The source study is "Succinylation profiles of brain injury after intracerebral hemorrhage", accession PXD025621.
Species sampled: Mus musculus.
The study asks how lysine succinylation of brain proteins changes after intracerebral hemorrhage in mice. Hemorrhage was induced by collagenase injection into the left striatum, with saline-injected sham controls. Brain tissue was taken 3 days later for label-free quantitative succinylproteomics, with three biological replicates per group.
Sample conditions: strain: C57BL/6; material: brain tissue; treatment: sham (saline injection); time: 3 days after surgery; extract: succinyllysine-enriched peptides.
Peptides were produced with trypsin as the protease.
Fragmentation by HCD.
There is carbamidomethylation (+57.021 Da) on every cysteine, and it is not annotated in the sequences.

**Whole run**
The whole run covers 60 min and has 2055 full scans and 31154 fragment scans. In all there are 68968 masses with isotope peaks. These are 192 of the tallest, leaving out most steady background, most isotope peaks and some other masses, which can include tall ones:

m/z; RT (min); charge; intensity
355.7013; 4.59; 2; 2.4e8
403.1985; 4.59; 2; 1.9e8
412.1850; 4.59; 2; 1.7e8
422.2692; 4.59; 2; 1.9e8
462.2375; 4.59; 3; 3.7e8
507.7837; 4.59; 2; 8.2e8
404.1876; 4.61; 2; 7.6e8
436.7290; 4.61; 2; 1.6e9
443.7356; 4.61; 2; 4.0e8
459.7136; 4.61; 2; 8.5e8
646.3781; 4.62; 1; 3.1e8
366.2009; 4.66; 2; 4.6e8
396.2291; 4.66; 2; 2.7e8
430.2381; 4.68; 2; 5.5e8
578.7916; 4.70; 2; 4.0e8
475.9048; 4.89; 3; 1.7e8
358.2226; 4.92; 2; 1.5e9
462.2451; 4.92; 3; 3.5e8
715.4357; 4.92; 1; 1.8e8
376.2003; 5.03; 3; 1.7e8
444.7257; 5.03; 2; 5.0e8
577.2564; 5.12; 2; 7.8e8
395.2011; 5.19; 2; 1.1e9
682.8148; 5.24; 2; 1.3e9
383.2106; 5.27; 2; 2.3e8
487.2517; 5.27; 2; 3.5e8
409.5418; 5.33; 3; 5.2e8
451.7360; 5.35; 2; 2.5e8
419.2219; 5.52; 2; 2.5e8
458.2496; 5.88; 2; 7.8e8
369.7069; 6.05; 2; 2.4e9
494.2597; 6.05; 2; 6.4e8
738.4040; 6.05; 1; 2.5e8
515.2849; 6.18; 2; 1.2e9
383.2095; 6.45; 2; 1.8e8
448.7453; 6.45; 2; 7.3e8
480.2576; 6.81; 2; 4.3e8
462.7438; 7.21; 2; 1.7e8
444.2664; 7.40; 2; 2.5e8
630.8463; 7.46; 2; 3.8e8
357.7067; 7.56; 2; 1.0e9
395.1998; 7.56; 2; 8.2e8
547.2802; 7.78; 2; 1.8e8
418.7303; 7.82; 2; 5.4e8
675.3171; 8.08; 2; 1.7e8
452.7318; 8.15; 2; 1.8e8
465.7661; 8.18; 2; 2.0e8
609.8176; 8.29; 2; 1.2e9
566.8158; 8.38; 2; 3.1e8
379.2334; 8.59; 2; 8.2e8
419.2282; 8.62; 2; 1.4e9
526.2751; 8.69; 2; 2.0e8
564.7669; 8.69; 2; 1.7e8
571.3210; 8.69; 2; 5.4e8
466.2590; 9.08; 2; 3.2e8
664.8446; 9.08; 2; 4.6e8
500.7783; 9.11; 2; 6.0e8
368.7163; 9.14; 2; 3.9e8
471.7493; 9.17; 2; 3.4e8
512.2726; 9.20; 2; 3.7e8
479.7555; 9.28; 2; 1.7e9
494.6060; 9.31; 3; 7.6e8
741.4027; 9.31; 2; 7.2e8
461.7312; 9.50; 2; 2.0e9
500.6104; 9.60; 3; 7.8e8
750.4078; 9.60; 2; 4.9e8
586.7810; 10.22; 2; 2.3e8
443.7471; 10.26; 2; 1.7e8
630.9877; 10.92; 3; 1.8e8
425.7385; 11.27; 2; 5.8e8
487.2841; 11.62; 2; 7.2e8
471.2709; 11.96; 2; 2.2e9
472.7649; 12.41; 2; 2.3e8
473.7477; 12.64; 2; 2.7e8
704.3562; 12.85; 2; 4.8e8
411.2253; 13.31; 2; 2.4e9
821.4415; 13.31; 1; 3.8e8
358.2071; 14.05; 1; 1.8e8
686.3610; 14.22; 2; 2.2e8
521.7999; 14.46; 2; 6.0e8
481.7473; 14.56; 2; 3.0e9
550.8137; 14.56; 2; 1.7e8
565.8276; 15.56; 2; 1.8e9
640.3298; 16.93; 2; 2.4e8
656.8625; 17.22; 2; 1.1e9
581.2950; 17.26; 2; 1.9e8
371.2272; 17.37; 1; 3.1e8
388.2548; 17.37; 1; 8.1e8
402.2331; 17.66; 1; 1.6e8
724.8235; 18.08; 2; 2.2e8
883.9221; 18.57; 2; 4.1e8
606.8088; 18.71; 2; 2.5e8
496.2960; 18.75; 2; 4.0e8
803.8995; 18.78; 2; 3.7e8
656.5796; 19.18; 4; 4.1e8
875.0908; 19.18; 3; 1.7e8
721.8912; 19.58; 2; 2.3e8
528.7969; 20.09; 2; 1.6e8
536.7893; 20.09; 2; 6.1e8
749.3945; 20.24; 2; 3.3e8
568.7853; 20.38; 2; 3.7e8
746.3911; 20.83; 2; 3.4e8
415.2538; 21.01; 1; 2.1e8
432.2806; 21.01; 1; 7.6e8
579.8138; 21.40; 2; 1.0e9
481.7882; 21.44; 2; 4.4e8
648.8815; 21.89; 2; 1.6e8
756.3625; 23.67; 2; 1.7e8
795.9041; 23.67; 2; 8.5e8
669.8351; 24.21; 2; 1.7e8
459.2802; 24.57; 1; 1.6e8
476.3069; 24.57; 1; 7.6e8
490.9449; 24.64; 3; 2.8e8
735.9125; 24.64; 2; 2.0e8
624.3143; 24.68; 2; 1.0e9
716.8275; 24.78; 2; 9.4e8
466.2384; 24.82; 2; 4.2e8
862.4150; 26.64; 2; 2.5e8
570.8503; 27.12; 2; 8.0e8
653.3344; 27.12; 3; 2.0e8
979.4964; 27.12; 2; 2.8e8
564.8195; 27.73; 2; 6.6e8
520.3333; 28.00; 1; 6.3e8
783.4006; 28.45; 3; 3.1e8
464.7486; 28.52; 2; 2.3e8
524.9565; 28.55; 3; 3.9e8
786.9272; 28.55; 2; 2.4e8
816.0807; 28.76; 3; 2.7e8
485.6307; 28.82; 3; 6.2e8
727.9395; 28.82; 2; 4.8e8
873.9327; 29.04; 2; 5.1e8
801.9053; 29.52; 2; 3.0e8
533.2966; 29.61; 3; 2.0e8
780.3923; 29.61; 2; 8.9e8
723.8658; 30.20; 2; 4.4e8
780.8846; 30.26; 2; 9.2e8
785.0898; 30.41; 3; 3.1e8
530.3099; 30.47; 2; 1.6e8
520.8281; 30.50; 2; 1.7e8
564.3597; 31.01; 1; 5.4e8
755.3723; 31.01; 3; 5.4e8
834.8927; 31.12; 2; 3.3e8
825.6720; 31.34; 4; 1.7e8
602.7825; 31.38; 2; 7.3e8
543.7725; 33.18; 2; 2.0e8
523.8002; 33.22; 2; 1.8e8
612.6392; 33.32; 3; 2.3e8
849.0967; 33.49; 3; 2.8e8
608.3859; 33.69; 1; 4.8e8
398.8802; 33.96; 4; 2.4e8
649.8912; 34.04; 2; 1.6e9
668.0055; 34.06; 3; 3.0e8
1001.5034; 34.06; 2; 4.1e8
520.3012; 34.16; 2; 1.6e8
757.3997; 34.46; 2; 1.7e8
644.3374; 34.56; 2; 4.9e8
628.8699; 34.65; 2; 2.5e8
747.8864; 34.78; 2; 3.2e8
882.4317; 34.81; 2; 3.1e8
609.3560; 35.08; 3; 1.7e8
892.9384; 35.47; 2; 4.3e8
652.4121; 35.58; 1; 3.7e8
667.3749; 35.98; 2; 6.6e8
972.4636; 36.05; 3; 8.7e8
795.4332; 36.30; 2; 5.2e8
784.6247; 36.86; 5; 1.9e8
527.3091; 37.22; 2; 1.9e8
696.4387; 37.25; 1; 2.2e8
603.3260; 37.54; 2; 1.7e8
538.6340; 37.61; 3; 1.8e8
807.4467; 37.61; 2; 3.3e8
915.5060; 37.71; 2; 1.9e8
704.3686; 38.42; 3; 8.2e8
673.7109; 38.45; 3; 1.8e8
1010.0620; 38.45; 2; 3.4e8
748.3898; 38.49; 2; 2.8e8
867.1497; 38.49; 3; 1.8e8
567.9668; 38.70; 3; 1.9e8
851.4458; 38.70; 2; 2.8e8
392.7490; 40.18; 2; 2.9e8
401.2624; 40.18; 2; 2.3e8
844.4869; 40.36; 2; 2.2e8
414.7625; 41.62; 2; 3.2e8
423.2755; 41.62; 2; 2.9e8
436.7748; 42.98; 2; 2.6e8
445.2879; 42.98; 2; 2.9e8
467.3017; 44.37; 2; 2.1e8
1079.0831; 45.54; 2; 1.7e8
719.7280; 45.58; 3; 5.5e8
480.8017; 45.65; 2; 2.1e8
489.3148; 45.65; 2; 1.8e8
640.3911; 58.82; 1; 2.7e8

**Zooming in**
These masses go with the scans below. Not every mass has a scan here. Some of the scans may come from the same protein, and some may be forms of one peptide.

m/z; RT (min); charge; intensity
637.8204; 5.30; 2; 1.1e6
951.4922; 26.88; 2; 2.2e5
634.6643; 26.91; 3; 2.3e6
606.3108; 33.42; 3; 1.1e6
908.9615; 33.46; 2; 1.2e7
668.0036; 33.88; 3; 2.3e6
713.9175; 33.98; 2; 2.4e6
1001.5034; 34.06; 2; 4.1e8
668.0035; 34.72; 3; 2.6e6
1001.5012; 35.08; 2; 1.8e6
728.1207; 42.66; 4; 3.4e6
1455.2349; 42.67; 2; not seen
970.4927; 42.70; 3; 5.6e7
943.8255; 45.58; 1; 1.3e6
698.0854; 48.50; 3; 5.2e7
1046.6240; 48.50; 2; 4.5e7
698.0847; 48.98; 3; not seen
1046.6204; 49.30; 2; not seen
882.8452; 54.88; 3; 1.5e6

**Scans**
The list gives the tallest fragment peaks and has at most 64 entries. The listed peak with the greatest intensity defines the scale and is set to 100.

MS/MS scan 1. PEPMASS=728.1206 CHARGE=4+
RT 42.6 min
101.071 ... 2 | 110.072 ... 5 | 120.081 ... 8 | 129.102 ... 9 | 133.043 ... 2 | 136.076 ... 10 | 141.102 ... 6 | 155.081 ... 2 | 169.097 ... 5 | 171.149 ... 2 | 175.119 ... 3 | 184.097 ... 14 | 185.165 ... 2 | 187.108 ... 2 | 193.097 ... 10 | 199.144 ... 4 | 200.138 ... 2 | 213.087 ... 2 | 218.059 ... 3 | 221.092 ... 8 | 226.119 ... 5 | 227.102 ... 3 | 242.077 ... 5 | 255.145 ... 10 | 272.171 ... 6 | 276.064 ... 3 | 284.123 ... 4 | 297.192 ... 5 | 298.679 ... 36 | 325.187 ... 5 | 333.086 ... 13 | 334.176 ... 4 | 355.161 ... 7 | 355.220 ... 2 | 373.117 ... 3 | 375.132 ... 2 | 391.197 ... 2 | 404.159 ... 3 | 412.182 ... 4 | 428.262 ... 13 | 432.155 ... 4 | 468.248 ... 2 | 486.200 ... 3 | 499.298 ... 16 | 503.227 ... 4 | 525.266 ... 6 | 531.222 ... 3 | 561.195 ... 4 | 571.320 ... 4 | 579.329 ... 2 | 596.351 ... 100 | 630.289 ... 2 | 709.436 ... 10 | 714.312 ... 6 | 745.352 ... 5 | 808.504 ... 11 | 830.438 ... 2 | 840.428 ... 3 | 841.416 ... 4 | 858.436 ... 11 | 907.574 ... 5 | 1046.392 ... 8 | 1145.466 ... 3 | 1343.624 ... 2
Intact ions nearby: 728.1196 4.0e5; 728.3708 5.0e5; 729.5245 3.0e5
Peaks accounted for:
y(1)	175.119
y(2)	272.171
y(4)	428.262
y(5)	499.298
y(6)	596.351
y(6)^2+	298.679
y(7)	709.436
y(7)^2+	355.220
y(8)	808.504
y(9)	907.574
y(22)^3+	840.428
b(2)	221.092
b(3)	334.176
b(4)	391.197
b(7)	745.352
b(8)	858.436
b(12)	1343.624
y(2)-NH3	255.145
y(6)-NH3	579.329
b(8)-NH3	841.416
a(2)	193.097
a(8)	830.438
internal PA-CO	141.102
internal GP	155.081
internal PA	169.097
internal VV-CO	171.149
internal VV	199.144
internal PD	213.087
internal GC	218.059
internal PAG	226.119
internal PE	227.102
internal DC	276.064
internal GPE	284.123
internal PAGV	325.187
internal GCD	333.086
internal PEQ	355.161
internal PDC	373.117
internal CDV	375.132
internal GPEQ	412.182
internal GCDV	432.155
internal PEQL	468.248
internal LPDC	486.200
internal K[Succinyl]GCD	561.195
internal PDCLK[Succinyl]	714.312
imm Q	101.071
imm C(cam)	133.043
imm Y	136.076
Candidate sequences:
- GYLGPEQLPDCLK[Succinyl]GCDVVVIPAGVPR (0.99)
Protein: Malate dehydrogenase, mitochondrial (Mdh2, P08249)

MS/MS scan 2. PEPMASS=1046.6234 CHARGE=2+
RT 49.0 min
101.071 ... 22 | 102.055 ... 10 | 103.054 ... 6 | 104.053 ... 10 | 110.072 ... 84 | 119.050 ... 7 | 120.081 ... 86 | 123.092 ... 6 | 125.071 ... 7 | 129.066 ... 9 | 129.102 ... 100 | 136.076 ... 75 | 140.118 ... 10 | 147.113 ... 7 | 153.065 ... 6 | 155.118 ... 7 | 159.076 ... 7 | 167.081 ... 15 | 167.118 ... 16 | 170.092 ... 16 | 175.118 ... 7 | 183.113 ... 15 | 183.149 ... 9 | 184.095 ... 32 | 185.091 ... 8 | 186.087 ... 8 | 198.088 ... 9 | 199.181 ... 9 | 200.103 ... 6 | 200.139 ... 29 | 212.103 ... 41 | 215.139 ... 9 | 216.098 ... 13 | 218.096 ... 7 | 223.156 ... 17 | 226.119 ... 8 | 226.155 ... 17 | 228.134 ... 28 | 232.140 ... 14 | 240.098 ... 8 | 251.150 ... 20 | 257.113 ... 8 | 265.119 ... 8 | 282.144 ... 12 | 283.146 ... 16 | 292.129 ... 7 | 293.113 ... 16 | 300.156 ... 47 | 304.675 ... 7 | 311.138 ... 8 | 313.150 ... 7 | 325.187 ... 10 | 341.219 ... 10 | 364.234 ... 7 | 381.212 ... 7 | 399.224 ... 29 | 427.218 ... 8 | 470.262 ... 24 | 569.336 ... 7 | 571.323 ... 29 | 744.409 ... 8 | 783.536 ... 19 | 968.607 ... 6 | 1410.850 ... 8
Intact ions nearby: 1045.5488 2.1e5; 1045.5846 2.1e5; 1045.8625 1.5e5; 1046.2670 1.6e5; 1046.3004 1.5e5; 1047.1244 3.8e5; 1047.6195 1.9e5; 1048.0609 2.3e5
Peaks accounted for:
y(1)	147.113
y(7)	783.536
y(9)	968.607
y(15)	1410.850
b(2)	300.156
b(3)	399.224
b(4)	470.262
b(5)	569.336
y(1)-H2O	129.102
b(2)-H2O	282.144
b(3)-H2O	381.212
imm Q	101.071
Candidate sequences:
- AK[Succinyl]VAVLGASGGIGQPLSLLLK (0.40)
Protein: Malate dehydrogenase, mitochondrial (Mdh2, P08249), if the peptide is right

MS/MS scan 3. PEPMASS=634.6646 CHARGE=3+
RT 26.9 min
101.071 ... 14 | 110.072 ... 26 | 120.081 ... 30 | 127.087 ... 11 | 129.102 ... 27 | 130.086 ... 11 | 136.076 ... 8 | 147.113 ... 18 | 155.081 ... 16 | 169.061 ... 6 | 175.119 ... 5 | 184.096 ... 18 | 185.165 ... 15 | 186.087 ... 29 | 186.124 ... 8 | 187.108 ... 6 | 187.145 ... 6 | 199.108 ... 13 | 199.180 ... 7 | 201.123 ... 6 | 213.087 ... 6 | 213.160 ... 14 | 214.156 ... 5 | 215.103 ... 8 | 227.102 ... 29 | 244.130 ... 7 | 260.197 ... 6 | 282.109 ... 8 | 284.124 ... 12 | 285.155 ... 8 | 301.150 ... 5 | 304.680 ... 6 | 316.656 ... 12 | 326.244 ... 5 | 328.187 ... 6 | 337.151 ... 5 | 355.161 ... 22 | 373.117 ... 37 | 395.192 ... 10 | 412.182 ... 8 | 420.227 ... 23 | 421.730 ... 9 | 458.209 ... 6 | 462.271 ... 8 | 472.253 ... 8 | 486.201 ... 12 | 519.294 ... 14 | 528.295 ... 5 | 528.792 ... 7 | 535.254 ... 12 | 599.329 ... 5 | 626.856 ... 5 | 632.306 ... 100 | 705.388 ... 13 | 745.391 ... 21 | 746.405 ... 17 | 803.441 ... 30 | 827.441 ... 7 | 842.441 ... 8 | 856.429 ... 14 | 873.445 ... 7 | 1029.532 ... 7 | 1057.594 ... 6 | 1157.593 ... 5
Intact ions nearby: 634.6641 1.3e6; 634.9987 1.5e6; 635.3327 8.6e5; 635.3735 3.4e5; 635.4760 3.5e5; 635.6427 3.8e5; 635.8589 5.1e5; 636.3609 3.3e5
Peaks accounted for:
y(1)	147.113
y(2)	260.197
y(3)	420.227
y(4)	535.254
y(5)	632.306
y(5)^2+	316.656
y(6)	745.391
y(7)	873.445
b(2)	186.087
b(3)	285.155
b(8)	803.441
b(10)	1029.532
b(11)	1157.593
y(1)-H2O	129.102
y(1)-NH3	130.086
y(7)-NH3	856.429
b(2)-NH3	169.061
internal GPE	284.124
internal PEQ-H2O	337.151
internal PEQ	355.161
internal PDC	373.117
internal GPEQ	412.182
internal KGYL	462.271
internal LPDC	486.201
imm Q	101.071
imm Y	136.076
Candidate sequences:
- ANVKGYLGPEQLPDCLK (0.99)
Protein: Malate dehydrogenase, mitochondrial (Mdh2, P08249)

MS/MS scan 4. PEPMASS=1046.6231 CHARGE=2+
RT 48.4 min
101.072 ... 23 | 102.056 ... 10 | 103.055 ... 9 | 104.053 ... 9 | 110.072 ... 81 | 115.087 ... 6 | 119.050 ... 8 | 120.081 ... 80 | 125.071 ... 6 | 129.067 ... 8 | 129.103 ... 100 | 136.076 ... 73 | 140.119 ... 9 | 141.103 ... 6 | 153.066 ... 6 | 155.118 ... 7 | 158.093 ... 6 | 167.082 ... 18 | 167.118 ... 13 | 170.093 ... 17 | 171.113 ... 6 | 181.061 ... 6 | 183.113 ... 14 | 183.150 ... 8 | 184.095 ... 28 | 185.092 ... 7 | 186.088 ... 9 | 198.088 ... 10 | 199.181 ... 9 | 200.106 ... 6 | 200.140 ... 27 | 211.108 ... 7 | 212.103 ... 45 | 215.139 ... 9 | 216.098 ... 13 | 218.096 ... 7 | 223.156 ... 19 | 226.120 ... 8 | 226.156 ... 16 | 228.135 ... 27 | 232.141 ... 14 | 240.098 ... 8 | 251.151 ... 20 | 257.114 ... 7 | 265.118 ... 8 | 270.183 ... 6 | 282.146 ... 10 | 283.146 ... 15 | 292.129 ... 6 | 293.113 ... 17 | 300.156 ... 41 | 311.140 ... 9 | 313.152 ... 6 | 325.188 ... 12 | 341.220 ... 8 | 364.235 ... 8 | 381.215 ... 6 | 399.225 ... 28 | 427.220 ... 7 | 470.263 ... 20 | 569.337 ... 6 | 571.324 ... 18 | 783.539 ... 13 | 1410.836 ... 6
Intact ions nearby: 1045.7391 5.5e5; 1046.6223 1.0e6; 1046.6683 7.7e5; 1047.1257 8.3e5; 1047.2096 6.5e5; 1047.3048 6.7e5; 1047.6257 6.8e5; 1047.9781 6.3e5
Peaks accounted for:
y(7)	783.539
y(15)	1410.836
b(2)	300.156
b(3)	399.225
b(4)	470.263
b(5)	569.337
y(1)-H2O	129.103
b(2)-H2O	282.146
b(3)-H2O	381.215
imm Q	101.072
Candidate sequences:
- AK[Succinyl]VAVLGASGGIGQPLSLLLK (0.40)
Protein: Malate dehydrogenase, mitochondrial (Mdh2, P08249), if the peptide is right

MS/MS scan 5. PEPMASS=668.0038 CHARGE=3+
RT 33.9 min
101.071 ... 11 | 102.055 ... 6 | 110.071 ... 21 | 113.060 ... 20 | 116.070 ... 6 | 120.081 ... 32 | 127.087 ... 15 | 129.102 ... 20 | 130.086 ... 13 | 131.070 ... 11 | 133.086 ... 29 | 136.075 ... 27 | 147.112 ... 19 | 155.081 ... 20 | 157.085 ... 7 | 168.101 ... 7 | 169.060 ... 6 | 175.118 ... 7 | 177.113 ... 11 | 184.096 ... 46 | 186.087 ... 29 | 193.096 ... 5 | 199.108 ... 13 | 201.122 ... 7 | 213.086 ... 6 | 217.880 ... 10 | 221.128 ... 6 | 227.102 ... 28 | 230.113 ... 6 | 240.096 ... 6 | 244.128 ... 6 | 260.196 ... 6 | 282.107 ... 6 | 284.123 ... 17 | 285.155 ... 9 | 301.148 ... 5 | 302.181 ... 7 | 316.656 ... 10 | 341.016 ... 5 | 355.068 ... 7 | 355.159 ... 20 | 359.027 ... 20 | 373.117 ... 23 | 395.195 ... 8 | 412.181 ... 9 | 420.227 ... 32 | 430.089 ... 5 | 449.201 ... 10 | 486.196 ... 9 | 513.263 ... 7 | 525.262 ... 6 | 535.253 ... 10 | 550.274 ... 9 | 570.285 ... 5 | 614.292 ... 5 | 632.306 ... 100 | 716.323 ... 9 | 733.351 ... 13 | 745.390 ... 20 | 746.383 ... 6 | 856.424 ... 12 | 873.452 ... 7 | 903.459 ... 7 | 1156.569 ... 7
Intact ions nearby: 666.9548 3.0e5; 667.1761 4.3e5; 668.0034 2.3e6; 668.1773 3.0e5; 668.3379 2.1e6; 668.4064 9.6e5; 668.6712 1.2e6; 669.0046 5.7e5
Against scan 3, this peptide measures about 100.02 Da heavier. Recurring here: that scan's y(1), y(2), y(3), y(4), y(5), y(5)^2+, y(6) and y(7). Moved by the same mass: scan 3's b(8) to 903.459.
Peaks accounted for:
y(1)	147.112
y(2)	260.196
y(3)	420.227
y(4)	535.253
y(5)	632.306
y(5)^2+	316.656
y(6)	745.390
y(7)	873.452
y(9)^2+	550.274
y(10)	1156.569
b(2)	186.087
b(3)	285.155
b(4)	513.263
b(5)	570.285
b(6)	733.351
b(8)	903.459
y(1)-H2O	129.102
y(1)-NH3	130.086
y(5)-H2O	614.292
y(7)-NH3	856.424
b(2)-NH3	169.060
b(6)-NH3	716.323
internal GP-CO	127.087
internal GP	155.081
internal PE-CO	199.108
internal PD	213.086
internal PE	227.102
internal GPE	284.123
internal PEQ	355.159
internal PDC	373.117
internal GPEQ	412.181
internal K[Succinyl]GY	449.201
imm Q	101.071
imm E	102.055
imm Y	136.075
Candidate sequences:
- ANVK[Succinyl]GYLGPEQLPDCLK (0.99)
Protein: Malate dehydrogenase, mitochondrial (Mdh2, P08249)

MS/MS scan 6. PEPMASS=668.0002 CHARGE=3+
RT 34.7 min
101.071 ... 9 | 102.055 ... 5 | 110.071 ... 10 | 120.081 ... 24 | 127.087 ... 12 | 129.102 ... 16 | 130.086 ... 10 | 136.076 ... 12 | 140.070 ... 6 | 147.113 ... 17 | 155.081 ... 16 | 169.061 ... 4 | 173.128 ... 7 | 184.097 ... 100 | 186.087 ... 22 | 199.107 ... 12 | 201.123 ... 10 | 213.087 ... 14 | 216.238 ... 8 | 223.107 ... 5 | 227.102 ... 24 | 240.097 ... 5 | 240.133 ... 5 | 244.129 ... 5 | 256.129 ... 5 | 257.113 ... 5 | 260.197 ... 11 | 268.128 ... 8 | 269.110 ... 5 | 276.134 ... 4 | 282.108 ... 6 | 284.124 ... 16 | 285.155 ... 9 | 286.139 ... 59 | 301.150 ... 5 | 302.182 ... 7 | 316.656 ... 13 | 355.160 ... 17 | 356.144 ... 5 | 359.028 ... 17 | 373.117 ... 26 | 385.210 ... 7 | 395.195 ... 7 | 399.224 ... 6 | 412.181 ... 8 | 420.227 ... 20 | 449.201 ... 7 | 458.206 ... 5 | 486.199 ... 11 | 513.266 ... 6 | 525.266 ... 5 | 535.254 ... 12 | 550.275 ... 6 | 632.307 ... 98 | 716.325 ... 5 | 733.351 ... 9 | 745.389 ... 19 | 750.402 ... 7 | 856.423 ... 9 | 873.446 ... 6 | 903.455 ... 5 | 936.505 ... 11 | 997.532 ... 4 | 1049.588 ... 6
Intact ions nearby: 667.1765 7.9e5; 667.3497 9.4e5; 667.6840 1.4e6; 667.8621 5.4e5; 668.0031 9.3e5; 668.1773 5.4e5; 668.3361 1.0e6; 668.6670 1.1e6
The same precursor as scan 5. Shared peaks include scan 5's y(2), y(3), y(4), y(5), y(5)^2+, y(6), y(7) and y(9)^2+.
Peaks accounted for:
y(1)	147.113
y(2)	260.197
y(3)	420.227
y(4)	535.254
y(4)^2+	268.128
y(5)	632.307
y(5)^2+	316.656
y(6)	745.389
y(7)	873.446
y(9)^2+	550.275
b(2)	186.087
b(3)	285.155
b(4)	513.266
b(6)	733.351
b(8)	903.455
y(1)-H2O	129.102
y(1)-NH3	130.086
y(7)-NH3	856.423
b(2)-NH3	169.061
b(6)-NH3	716.325
internal GPE	284.124
internal PEQ	355.160
internal PDC	373.117
internal VK[Succinyl]G	385.210
internal GPEQ	412.181
internal K[Succinyl]GY	449.201
internal LPDC	486.199
imm Q	101.071
imm E	102.055
imm Y	136.076
Candidate sequences:
- ANVK[Succinyl]GYLGPEQLPDCLK (0.99)
Protein: Malate dehydrogenase, mitochondrial (Mdh2, P08249)

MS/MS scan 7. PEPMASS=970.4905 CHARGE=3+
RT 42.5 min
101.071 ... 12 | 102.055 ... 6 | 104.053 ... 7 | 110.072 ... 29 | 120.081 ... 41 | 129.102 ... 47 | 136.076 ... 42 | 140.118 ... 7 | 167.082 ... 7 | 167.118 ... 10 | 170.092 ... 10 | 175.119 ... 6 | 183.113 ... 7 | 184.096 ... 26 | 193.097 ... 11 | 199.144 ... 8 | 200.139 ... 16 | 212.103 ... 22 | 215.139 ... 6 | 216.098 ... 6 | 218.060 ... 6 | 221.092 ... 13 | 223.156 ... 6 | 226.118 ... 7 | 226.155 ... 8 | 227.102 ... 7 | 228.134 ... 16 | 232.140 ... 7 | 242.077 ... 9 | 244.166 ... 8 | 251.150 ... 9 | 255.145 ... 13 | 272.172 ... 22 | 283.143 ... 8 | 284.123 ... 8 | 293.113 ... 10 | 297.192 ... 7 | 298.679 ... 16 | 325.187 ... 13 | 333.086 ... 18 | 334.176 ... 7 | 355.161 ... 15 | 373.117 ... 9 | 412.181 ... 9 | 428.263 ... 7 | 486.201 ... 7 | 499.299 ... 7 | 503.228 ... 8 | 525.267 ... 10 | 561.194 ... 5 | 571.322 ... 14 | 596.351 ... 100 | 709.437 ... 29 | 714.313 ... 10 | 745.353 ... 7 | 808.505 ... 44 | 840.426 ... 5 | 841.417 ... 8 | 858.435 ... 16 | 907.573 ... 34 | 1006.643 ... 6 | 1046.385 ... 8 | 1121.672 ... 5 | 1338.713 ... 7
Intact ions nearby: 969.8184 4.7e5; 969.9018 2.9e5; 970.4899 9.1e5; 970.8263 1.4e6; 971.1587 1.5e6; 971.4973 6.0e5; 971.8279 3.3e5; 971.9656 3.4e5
The same neutral mass as scan 1, in a different charge state and at about the same time. Recurring here: scan 1's y(2), y(4), y(5), y(6), y(6)^2+, y(7), y(8) and y(9).
Peaks accounted for:
y(1)	175.119
y(2)	272.172
y(4)	428.263
y(5)	499.299
y(6)	596.351
y(6)^2+	298.679
y(7)	709.437
y(8)	808.505
y(9)	907.573
y(10)	1006.643
y(11)	1121.672
y(13)	1338.713
b(2)	221.092
b(3)	334.176
b(7)	745.353
b(8)	858.435
y(2)-NH3	255.145
b(8)-H2O	840.426
b(8)-NH3	841.417
a(2)	193.097
internal VV	199.144
internal GC	218.060
internal PAG	226.118
internal PE	227.102
internal AGV	228.134
internal GPE	284.123
internal PAGV	325.187
internal GCD	333.086
internal PEQ	355.161
internal PDC	373.117
internal GPEQ	412.181
internal LPDC	486.201
internal K[Succinyl]GCD	561.194
internal PDCLK[Succinyl]	714.313
imm Q	101.071
imm E	102.055
imm Y	136.076
Candidate sequences:
- GYLGPEQLPDCLK[Succinyl]GCDVVVIPAGVPR (0.99)
Protein: Malate dehydrogenase, mitochondrial (Mdh2, P08249)

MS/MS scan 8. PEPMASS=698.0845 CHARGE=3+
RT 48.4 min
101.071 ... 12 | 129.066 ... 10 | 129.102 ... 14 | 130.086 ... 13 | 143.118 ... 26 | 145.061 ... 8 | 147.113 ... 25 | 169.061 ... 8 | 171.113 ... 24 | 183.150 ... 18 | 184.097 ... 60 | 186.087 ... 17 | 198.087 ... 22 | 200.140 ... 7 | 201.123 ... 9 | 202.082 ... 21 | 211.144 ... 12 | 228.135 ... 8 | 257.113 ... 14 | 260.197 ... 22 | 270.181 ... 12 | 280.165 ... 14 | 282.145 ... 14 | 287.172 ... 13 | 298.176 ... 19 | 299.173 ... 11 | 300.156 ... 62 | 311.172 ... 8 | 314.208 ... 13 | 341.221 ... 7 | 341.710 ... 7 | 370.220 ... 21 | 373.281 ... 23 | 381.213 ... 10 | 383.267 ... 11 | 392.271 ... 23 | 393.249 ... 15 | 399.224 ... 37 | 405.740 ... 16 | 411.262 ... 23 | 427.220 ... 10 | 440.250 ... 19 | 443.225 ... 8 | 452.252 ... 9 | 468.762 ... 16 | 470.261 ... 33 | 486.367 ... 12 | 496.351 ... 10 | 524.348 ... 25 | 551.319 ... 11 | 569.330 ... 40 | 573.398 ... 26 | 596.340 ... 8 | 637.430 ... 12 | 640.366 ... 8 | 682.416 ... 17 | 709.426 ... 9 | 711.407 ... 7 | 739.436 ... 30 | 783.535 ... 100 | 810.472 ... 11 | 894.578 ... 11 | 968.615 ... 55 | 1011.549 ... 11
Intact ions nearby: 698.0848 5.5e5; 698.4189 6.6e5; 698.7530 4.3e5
Peaks accounted for:
y(1)	147.113
y(2)	260.197
y(3)	373.281
y(4)	486.367
y(5)	573.398
y(7)	783.535
y(7)^2+	392.271
y(9)	968.615
b(2)	300.156
b(3)	399.224
b(4)	470.261
b(5)	569.330
b(6)	682.416
b(6)^2+	341.710
b(7)	739.436
b(7)^2+	370.220
b(8)	810.472
b(8)^2+	405.740
b(11)	1011.549
y(1)-H2O	129.102
y(1)-NH3	130.086
y(7)-H2O^2+	383.267
b(2)-H2O	282.145
b(3)-H2O	381.213
b(4)-H2O	452.252
b(5)-H2O	551.319
b(9)-H2O^2+	440.250
b(10)-H2O^2+	468.762
internal GA	129.066
internal VA-CO	143.118
internal SG	145.061
internal VA	171.113
internal PL-CO	183.150
internal GQ	186.087
internal LS	201.123
internal SGG	202.082
internal PL	211.144
internal GGI	228.135
internal VAV	270.181
internal PLS-H2O	280.165
internal PLS	298.176
internal IGQ	299.173
internal LSL	314.208
internal AVLG	341.221
internal PLSL	411.262
internal PLSLL	524.348
internal PLSLLL	637.430
imm Q	101.071
Candidate sequences:
- AK[Succinyl]VAVLGASGGIGQPLSLLLK (0.90)
Protein: Malate dehydrogenase, mitochondrial (Mdh2, P08249)

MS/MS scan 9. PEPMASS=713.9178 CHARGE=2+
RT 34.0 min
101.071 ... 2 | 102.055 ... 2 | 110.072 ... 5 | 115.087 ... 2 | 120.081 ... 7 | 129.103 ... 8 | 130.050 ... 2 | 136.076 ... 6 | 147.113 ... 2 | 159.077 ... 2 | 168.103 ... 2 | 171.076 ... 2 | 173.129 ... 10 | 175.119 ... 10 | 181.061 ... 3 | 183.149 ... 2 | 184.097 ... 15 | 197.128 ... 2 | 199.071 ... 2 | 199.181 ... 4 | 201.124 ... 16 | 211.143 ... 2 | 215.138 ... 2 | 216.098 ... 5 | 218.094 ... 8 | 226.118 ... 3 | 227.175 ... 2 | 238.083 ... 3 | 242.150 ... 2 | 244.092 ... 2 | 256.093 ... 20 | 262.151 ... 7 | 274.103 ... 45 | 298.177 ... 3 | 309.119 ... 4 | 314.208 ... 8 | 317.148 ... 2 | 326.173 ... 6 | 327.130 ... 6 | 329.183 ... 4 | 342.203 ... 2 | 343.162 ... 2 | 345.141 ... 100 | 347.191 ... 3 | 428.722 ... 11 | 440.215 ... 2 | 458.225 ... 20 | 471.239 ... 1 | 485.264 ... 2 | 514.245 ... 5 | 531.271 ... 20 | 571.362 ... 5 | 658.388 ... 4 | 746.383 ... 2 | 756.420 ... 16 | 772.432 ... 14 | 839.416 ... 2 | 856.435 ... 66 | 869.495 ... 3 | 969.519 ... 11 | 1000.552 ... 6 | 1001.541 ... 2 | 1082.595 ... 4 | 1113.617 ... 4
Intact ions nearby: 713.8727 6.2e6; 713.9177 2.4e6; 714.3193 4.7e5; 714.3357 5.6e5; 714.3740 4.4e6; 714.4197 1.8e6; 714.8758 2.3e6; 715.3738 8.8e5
Peaks accounted for:
y(1)	175.119
y(2)	262.151
y(5)	571.362
y(6)	658.388
y(7)	772.432
y(8)	1000.552
y(9)	1113.617
b(2)	201.124
b(3)	314.208
a(2)	173.129
Candidate sequences:
- SLLLK[Succinyl]NSPLVSR (0.90)
Protein: Malate dehydrogenase, mitochondrial (Mdh2, P08249)

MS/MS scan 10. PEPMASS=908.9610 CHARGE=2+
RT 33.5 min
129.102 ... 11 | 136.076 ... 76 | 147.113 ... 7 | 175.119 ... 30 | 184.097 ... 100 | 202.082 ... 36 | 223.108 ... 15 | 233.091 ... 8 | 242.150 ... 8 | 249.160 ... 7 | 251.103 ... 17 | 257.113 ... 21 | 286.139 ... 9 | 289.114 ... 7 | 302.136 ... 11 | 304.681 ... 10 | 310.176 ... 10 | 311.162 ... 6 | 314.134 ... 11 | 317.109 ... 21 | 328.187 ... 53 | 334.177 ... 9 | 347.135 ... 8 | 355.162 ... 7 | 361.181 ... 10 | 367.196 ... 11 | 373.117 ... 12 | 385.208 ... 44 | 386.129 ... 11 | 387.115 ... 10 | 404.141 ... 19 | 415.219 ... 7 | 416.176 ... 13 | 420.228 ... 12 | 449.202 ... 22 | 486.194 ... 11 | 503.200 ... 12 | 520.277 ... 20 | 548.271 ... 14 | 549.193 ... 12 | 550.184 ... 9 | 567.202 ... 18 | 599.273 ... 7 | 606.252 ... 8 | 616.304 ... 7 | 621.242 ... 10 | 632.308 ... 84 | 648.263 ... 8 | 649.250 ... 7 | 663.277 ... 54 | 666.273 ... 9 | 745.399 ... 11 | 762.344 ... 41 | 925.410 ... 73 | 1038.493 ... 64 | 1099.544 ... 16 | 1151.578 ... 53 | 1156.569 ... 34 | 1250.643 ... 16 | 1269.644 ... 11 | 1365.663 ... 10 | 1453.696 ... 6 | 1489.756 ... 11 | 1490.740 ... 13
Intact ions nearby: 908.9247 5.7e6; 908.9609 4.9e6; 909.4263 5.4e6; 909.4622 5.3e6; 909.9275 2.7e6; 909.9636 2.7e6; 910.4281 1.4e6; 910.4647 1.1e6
Against scan 6, this peptide measures about 185.07 Da lighter. Shared peaks include that scan's y(1), y(3), y(5) and y(6). Moved by the same mass: that scan's b(4) to 328.187 (b(2) here), b(6) to 548.271 (b(4) here).
Peaks accounted for:
y(1)	147.113
y(3)	420.228
y(5)	632.308
y(6)	745.399
y(9)	1099.544
y(10)	1156.569
y(11)	1269.644
b(2)	328.187
b(3)	385.208
b(4)	548.271
y(1)-H2O	129.102
b(2)-H2O	310.176
b(2)-NH3	311.162
b(3)-H2O	367.196
a(4)	520.277
internal GYL	334.177
internal PEQ	355.162
internal PDC	373.117
internal K[Succinyl]GY	449.202
imm Y	136.076
Candidate sequences:
- VK[Succinyl]GYLGPEQLPDCLK (0.90)
Protein: Malate dehydrogenase, mitochondrial (Mdh2, P08249)

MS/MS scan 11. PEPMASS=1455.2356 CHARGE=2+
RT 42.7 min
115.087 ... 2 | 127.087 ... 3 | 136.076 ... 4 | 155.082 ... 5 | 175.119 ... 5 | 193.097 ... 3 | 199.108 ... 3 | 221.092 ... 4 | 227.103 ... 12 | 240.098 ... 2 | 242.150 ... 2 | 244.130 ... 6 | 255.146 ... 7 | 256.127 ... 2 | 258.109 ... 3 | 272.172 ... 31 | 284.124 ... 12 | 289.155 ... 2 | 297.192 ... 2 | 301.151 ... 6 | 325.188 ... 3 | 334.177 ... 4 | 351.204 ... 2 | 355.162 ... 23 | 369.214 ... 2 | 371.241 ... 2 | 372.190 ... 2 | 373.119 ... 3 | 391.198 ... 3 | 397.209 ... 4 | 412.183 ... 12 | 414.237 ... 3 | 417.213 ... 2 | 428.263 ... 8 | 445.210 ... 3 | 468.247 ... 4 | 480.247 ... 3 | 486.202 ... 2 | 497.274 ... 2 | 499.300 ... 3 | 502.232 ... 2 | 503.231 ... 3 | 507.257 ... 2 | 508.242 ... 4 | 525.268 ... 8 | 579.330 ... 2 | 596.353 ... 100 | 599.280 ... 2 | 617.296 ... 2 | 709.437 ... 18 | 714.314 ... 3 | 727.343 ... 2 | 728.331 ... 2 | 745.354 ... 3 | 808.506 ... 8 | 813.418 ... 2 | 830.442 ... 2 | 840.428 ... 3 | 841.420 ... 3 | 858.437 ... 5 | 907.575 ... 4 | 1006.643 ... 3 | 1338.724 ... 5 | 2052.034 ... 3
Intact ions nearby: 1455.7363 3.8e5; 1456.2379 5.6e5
Same neutral mass as scan 1, in a different charge state and at about the same time. Recurring here: that scan's y(1), y(2), y(4), y(5), y(6), y(7), y(8) and y(9).
Peaks accounted for:
y(1)	175.119
y(2)	272.172
y(3)	371.241
y(4)	428.263
y(5)	499.300
y(6)	596.353
y(7)	709.437
y(8)	808.506
y(9)	907.575
y(10)	1006.643
y(13)	1338.724
y(18)	2052.034
b(2)	221.092
b(3)	334.177
b(4)	391.198
b(6)	617.296
b(7)	745.354
b(8)	858.437
y(2)-NH3	255.146
y(6)-NH3	579.330
b(6)-H2O	599.280
b(7)-H2O	727.343
b(7)-NH3	728.331
b(8)-H2O	840.428
a(2)	193.097
a(8)	830.442
internal GP-CO	127.087
internal GP	155.082
internal PE-CO	199.108
internal PE	227.103
internal EQ-H2O	240.098
internal QL	242.150
internal EQ	258.109
internal GPE	284.124
internal PAGV	325.188
internal PEQ	355.162
internal PDC	373.119
internal LGPE	397.209
internal GPEQ	412.183
internal PEQL	468.247
internal LPDC	486.202
internal CLK[Succinyl]	502.232
internal PDCLK[Succinyl]	714.314
imm Y	136.076
Candidate sequences:
- GYLGPEQLPDCLK[Succinyl]GCDVVVIPAGVPR (0.99)
Protein: Malate dehydrogenase, mitochondrial (Mdh2, P08249)

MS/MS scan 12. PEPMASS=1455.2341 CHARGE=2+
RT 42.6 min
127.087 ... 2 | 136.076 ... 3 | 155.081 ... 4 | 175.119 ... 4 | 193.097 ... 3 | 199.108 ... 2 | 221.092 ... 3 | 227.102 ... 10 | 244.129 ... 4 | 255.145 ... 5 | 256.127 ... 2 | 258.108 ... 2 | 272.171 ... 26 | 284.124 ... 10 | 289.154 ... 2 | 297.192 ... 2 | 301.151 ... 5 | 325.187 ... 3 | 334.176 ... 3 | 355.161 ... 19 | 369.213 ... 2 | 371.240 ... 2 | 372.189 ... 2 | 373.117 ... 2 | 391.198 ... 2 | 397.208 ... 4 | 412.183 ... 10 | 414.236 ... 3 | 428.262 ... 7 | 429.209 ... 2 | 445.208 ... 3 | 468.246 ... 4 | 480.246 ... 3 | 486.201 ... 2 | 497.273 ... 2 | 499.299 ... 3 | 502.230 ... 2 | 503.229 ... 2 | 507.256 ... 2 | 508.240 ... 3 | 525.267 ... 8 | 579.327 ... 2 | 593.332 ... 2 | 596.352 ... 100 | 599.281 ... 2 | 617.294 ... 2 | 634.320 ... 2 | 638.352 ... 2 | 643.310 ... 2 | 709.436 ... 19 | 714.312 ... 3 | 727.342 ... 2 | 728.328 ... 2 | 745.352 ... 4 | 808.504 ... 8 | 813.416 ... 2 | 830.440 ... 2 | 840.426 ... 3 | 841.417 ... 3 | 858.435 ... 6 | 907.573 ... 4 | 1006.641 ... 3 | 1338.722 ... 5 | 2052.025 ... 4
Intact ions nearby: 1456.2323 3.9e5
Same neutral mass as scan 1, in a different charge state and at about the same time. The peaks in common include that scan's y(1), y(2), y(4), y(5), y(6), y(7), y(8) and y(9).
Peaks accounted for:
y(1)	175.119
y(2)	272.171
y(3)	371.240
y(4)	428.262
y(5)	499.299
y(6)	596.352
y(7)	709.436
y(8)	808.504
y(9)	907.573
y(10)	1006.641
y(13)	1338.722
y(18)	2052.025
b(2)	221.092
b(3)	334.176
b(4)	391.198
b(6)	617.294
b(7)	745.352
b(8)	858.435
y(2)-NH3	255.145
y(6)-NH3	579.327
b(6)-H2O	599.281
b(7)-H2O	727.342
b(7)-NH3	728.328
b(8)-H2O	840.426
a(2)	193.097
a(8)	830.440
internal GP-CO	127.087
internal GP	155.081
internal PE-CO	199.108
internal PE	227.102
internal EQ	258.108
internal GPE	284.124
internal PAGV	325.187
internal PEQ	355.161
internal PDC	373.117
internal LGPE	397.208
internal GPEQ	412.183
internal PEQL	468.246
internal LPDC	486.201
internal CLK[Succinyl]	502.230
internal PDCLK[Succinyl]	714.312
imm Y	136.076
Candidate sequences:
- GYLGPEQLPDCLK[Succinyl]GCDVVVIPAGVPR (0.99)
Protein: Malate dehydrogenase, mitochondrial (Mdh2, P08249)

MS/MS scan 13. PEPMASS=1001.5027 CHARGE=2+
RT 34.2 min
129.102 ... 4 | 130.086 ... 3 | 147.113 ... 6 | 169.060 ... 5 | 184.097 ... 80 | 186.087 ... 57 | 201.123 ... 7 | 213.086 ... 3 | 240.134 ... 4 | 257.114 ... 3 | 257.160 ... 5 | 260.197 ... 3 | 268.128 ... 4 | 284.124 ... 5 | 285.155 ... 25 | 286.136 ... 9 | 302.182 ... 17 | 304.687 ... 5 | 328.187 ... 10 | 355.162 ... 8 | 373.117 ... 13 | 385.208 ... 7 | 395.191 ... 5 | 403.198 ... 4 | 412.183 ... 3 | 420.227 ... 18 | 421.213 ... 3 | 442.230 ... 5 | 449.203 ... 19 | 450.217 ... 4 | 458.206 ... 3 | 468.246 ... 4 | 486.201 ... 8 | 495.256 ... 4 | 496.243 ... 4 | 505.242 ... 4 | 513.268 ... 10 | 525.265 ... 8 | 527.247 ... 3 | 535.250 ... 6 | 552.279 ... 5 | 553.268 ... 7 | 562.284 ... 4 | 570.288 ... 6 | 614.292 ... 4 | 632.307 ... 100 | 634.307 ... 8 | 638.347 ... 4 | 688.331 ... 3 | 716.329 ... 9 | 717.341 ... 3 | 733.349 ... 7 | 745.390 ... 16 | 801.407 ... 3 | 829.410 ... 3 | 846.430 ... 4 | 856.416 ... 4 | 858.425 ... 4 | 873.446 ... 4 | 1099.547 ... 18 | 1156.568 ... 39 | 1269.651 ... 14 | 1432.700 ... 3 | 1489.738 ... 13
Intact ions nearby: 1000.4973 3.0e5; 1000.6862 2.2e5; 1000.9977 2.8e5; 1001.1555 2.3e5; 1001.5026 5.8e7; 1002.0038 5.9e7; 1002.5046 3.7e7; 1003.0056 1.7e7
Same neutral mass as scan 5, in a different charge state and at about the same time. The peaks in common include that scan's y(1), y(2), y(3), y(4), y(5), y(6), y(7) and y(10).
Peaks accounted for:
y(1)	147.113
y(2)	260.197
y(3)	420.227
y(4)	535.250
y(5)	632.307
y(6)	745.390
y(7)	873.446
y(9)	1099.547
y(10)	1156.568
y(11)	1269.651
y(12)	1432.700
y(13)	1489.738
b(2)	186.087
b(3)	285.155
b(4)	513.268
b(5)	570.288
b(6)	733.349
b(7)	846.430
y(1)-H2O	129.102
y(1)-NH3	130.086
y(3)-NH3	403.198
y(5)-H2O	614.292
y(7)-NH3	856.416
b(2)-NH3	169.060
b(3)-NH3	268.128
b(4)-H2O	495.256
b(4)-NH3	496.243
b(5)-H2O	552.279
b(5)-NH3	553.268
b(6)-NH3	716.329
b(7)-NH3	829.410
a(3)	257.160
internal PD	213.086
internal GPE	284.124
internal VK[Succinyl]	328.187
internal PEQ	355.162
internal PDC	373.117
internal VK[Succinyl]G	385.208
internal GPEQ	412.183
internal NVK[Succinyl]	442.230
internal K[Succinyl]GY	449.203
internal PEQL	468.246
internal LPDC	486.201
internal K[Succinyl]GYL	562.284
Candidate sequences:
- ANVK[Succinyl]GYLGPEQLPDCLK (0.99)
Protein: Malate dehydrogenase, mitochondrial (Mdh2, P08249)

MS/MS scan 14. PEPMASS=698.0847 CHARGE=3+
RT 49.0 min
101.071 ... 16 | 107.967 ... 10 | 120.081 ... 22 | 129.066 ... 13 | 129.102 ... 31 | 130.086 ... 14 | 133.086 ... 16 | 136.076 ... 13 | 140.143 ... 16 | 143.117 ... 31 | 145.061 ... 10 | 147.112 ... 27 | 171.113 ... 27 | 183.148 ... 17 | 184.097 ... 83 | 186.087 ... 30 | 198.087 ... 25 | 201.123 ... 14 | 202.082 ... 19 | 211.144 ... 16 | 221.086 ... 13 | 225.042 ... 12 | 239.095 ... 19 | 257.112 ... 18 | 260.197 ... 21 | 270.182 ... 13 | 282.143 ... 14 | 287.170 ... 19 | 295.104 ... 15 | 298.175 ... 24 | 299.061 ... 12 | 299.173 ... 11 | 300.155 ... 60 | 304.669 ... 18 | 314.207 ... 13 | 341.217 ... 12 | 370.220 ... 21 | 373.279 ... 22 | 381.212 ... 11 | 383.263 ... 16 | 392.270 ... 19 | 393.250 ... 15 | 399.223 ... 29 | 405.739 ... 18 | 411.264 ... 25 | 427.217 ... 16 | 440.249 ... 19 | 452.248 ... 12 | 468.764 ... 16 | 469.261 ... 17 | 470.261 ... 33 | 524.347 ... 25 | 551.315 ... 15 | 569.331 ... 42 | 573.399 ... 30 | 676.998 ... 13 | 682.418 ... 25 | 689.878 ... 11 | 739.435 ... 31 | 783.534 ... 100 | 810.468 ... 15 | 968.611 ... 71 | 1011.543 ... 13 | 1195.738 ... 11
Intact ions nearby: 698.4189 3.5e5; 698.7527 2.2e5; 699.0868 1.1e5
Same precursor as scan 8. Recurring here: scan 8's b(11), y(1), y(2), y(3), y(5), y(7), y(7)^2+ and y(9).
Peaks accounted for:
y(1)	147.112
y(2)	260.197
y(3)	373.279
y(5)	573.399
y(7)	783.534
y(7)^2+	392.270
y(9)	968.611
y(12)	1195.738
b(2)	300.155
b(3)	399.223
b(4)	470.261
b(5)	569.331
b(6)	682.418
b(7)	739.435
b(7)^2+	370.220
b(8)	810.468
b(8)^2+	405.739
b(11)	1011.543
y(1)-H2O	129.102
y(1)-NH3	130.086
y(7)-H2O^2+	383.263
b(2)-H2O	282.143
b(3)-H2O	381.212
b(4)-H2O	452.248
b(5)-H2O	551.315
b(9)-H2O^2+	440.249
b(10)-H2O^2+	468.764
internal GA	129.066
internal VA-CO	143.117
internal SG	145.061
internal VA	171.113
internal PL-CO	183.148
internal GQ	186.087
internal LS	201.123
internal SGG	202.082
internal PL	211.144
internal VAV	270.182
internal PLS	298.175
internal IGQ	299.173
internal LSL	314.207
internal AVLG	341.217
internal PLSLL	524.347
imm Q	101.071
b(10)-H2O^2+ 13C	469.261
Candidate sequences:
- AK[Succinyl]VAVLGASGGIGQPLSLLLK (0.90)
Protein: Malate dehydrogenase, mitochondrial (Mdh2, P08249)

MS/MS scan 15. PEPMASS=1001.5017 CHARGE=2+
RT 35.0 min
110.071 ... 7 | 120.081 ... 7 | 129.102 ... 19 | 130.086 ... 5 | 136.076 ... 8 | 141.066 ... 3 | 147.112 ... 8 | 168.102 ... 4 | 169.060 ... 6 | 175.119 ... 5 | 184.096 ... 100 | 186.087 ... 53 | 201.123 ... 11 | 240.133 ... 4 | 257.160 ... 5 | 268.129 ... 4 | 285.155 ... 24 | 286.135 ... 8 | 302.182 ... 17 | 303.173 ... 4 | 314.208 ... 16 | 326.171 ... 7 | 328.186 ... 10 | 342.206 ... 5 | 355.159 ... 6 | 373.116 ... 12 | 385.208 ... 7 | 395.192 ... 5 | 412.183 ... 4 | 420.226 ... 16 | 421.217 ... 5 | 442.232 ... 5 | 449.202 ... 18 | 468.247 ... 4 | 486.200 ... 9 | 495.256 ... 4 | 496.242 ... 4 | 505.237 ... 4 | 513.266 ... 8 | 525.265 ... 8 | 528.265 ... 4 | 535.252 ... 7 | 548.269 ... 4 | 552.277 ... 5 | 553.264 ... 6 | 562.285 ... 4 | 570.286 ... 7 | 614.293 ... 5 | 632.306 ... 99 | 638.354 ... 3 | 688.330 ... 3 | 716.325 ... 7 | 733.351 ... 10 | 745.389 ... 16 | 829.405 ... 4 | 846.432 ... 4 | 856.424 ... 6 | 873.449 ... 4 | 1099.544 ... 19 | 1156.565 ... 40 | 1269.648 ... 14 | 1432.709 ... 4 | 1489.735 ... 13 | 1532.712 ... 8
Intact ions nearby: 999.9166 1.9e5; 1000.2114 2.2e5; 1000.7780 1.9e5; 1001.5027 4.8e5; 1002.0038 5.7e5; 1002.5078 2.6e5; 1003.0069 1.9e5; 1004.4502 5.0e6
Same neutral mass as scan 5, at another charge. The peaks in common include that scan's b(6), y(1), y(3), y(4), y(5), y(6), y(7) and y(10).
Peaks accounted for:
y(1)	147.112
y(3)	420.226
y(4)	535.252
y(5)	632.306
y(6)	745.389
y(7)	873.449
y(9)	1099.544
y(10)	1156.565
y(11)	1269.648
y(12)	1432.709
y(13)	1489.735
b(2)	186.087
b(3)	285.155
b(4)	513.266
b(5)	570.286
b(6)	733.351
b(7)	846.432
y(1)-H2O	129.102
y(1)-NH3	130.086
y(5)-H2O	614.293
y(7)-NH3	856.424
b(2)-NH3	169.060
b(3)-NH3	268.129
b(4)-H2O	495.256
b(4)-NH3	496.242
b(5)-H2O	552.277
b(5)-NH3	553.264
b(6)-NH3	716.325
b(7)-NH3	829.405
a(3)	257.160
internal LPD	326.171
internal VK[Succinyl]	328.186
internal PEQ	355.159
internal PDC	373.116
internal VK[Succinyl]G	385.208
internal GPEQ	412.183
internal NVK[Succinyl]	442.232
internal K[Succinyl]GY	449.202
internal PEQL	468.247
internal LPDC	486.200
internal VK[Succinyl]GY	548.269
internal K[Succinyl]GYL	562.285
imm Y	136.076
Candidate sequences:
- ANVK[Succinyl]GYLGPEQLPDCLK (0.99)
Protein: Malate dehydrogenase, mitochondrial (Mdh2, P08249)

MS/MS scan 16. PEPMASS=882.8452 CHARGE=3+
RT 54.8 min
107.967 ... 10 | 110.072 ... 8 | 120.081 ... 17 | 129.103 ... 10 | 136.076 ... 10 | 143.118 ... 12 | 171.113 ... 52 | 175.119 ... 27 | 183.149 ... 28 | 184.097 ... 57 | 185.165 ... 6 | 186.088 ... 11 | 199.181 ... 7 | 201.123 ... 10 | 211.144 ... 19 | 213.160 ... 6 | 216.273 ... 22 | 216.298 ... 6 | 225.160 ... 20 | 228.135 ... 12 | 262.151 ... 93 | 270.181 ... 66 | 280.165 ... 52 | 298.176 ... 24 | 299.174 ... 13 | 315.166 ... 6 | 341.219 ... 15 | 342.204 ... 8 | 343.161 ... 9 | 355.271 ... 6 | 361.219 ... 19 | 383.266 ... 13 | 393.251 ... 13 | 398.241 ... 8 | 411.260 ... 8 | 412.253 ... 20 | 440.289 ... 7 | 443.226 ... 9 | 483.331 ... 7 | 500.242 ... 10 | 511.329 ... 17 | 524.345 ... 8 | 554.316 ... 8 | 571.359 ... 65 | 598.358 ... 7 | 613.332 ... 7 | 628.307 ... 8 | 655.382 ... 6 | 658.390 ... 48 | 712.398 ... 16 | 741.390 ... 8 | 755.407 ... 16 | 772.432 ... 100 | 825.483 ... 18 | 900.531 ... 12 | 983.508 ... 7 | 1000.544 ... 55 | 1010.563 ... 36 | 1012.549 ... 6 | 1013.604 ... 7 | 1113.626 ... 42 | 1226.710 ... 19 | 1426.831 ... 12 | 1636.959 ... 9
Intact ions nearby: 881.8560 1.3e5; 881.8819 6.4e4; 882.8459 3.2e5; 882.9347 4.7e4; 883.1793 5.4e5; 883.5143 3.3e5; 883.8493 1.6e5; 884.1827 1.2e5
Compared with scan 9, this peptide measures about 1219.69 Da heavier. Shared peaks include scan 9's y(1), y(2), y(5), y(6), y(7), y(8) and y(9).
Peaks accounted for:
y(1)	175.119
y(2)	262.151
y(3)	361.219
y(5)	571.359
y(6)	658.390
y(7)	772.432
y(8)	1000.544
y(9)	1113.626
y(10)	1226.710
y(12)	1426.831
y(14)	1636.959
b(2)	171.113
b(3)	270.181
b(4)	383.266
b(5)	440.289
b(6)	511.329
b(7)	598.358
b(8)	655.382
b(9)	712.398
b(10)	825.483
b(12)	1010.563
y(7)-NH3	755.407
y(8)-NH3	983.508
a(2)	143.118
a(4)	355.271
a(6)	483.331
internal PL-CO	183.149
internal VL-CO	185.165
internal GQ	186.088
internal LS	201.123
internal PL	211.144
internal VL	213.160
internal GGI	228.135
internal PLS-H2O	280.165
internal PLS	298.176
internal IGQ	299.174
internal SGGI	315.166
internal AVLG	341.219
internal LK[Succinyl]	342.204
internal K[Succinyl]N	343.161
internal PLSL	411.260
internal PLSLL	524.345
Candidate sequences:
- VAVLGASGGIGQPLSLLLK[Succinyl]NSPLVSR (0.99)
Protein: Malate dehydrogenase, mitochondrial (Mdh2, P08249)

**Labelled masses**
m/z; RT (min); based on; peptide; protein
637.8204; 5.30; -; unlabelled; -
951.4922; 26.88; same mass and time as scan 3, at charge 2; ANVKGYLGPEQLPDCLK; Mdh2
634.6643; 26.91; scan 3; ANVKGYLGPEQLPDCLK; Mdh2
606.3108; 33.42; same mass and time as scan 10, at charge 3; VK[Succinyl]GYLGPEQLPDCLK; Mdh2
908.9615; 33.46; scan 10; VK[Succinyl]GYLGPEQLPDCLK; Mdh2
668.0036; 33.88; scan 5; ANVK[Succinyl]GYLGPEQLPDCLK; Mdh2
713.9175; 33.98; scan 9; SLLLK[Succinyl]NSPLVSR; Mdh2
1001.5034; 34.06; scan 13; ANVK[Succinyl]GYLGPEQLPDCLK; Mdh2
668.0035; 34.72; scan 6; ANVK[Succinyl]GYLGPEQLPDCLK; Mdh2
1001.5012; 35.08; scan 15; ANVK[Succinyl]GYLGPEQLPDCLK; Mdh2
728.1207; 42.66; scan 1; GYLGPEQLPDCLK[Succinyl]GCDVVVIPAGVPR; Mdh2
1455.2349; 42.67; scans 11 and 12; GYLGPEQLPDCLK[Succinyl]GCDVVVIPAGVPR; Mdh2
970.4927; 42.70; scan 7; GYLGPEQLPDCLK[Succinyl]GCDVVVIPAGVPR; Mdh2
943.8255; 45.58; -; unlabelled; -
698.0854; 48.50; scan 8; AK[Succinyl]VAVLGASGGIGQPLSLLLK; Mdh2
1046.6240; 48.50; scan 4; AK[Succinyl]VAVLGASGGIGQPLSLLLK (only a guess); Mdh2, if the peptide is right
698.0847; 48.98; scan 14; AK[Succinyl]VAVLGASGGIGQPLSLLLK; Mdh2
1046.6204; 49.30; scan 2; AK[Succinyl]VAVLGASGGIGQPLSLLLK (only a guess); Mdh2, if the peptide is right
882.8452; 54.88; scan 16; VAVLGASGGIGQPLSLLLK[Succinyl]NSPLVSR; Mdh2

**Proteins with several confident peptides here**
- Scans 1, 3, 5, 6, 7, 8, 9, 10, 11, 12, 13, 14, 15 and 16: 6 peptides of Malate dehydrogenase, mitochondrial (Mdh2, P08249). These scans cover residues 25-52 and 75-104 of its 338 residues. Scans 2 and 4 may belong here too.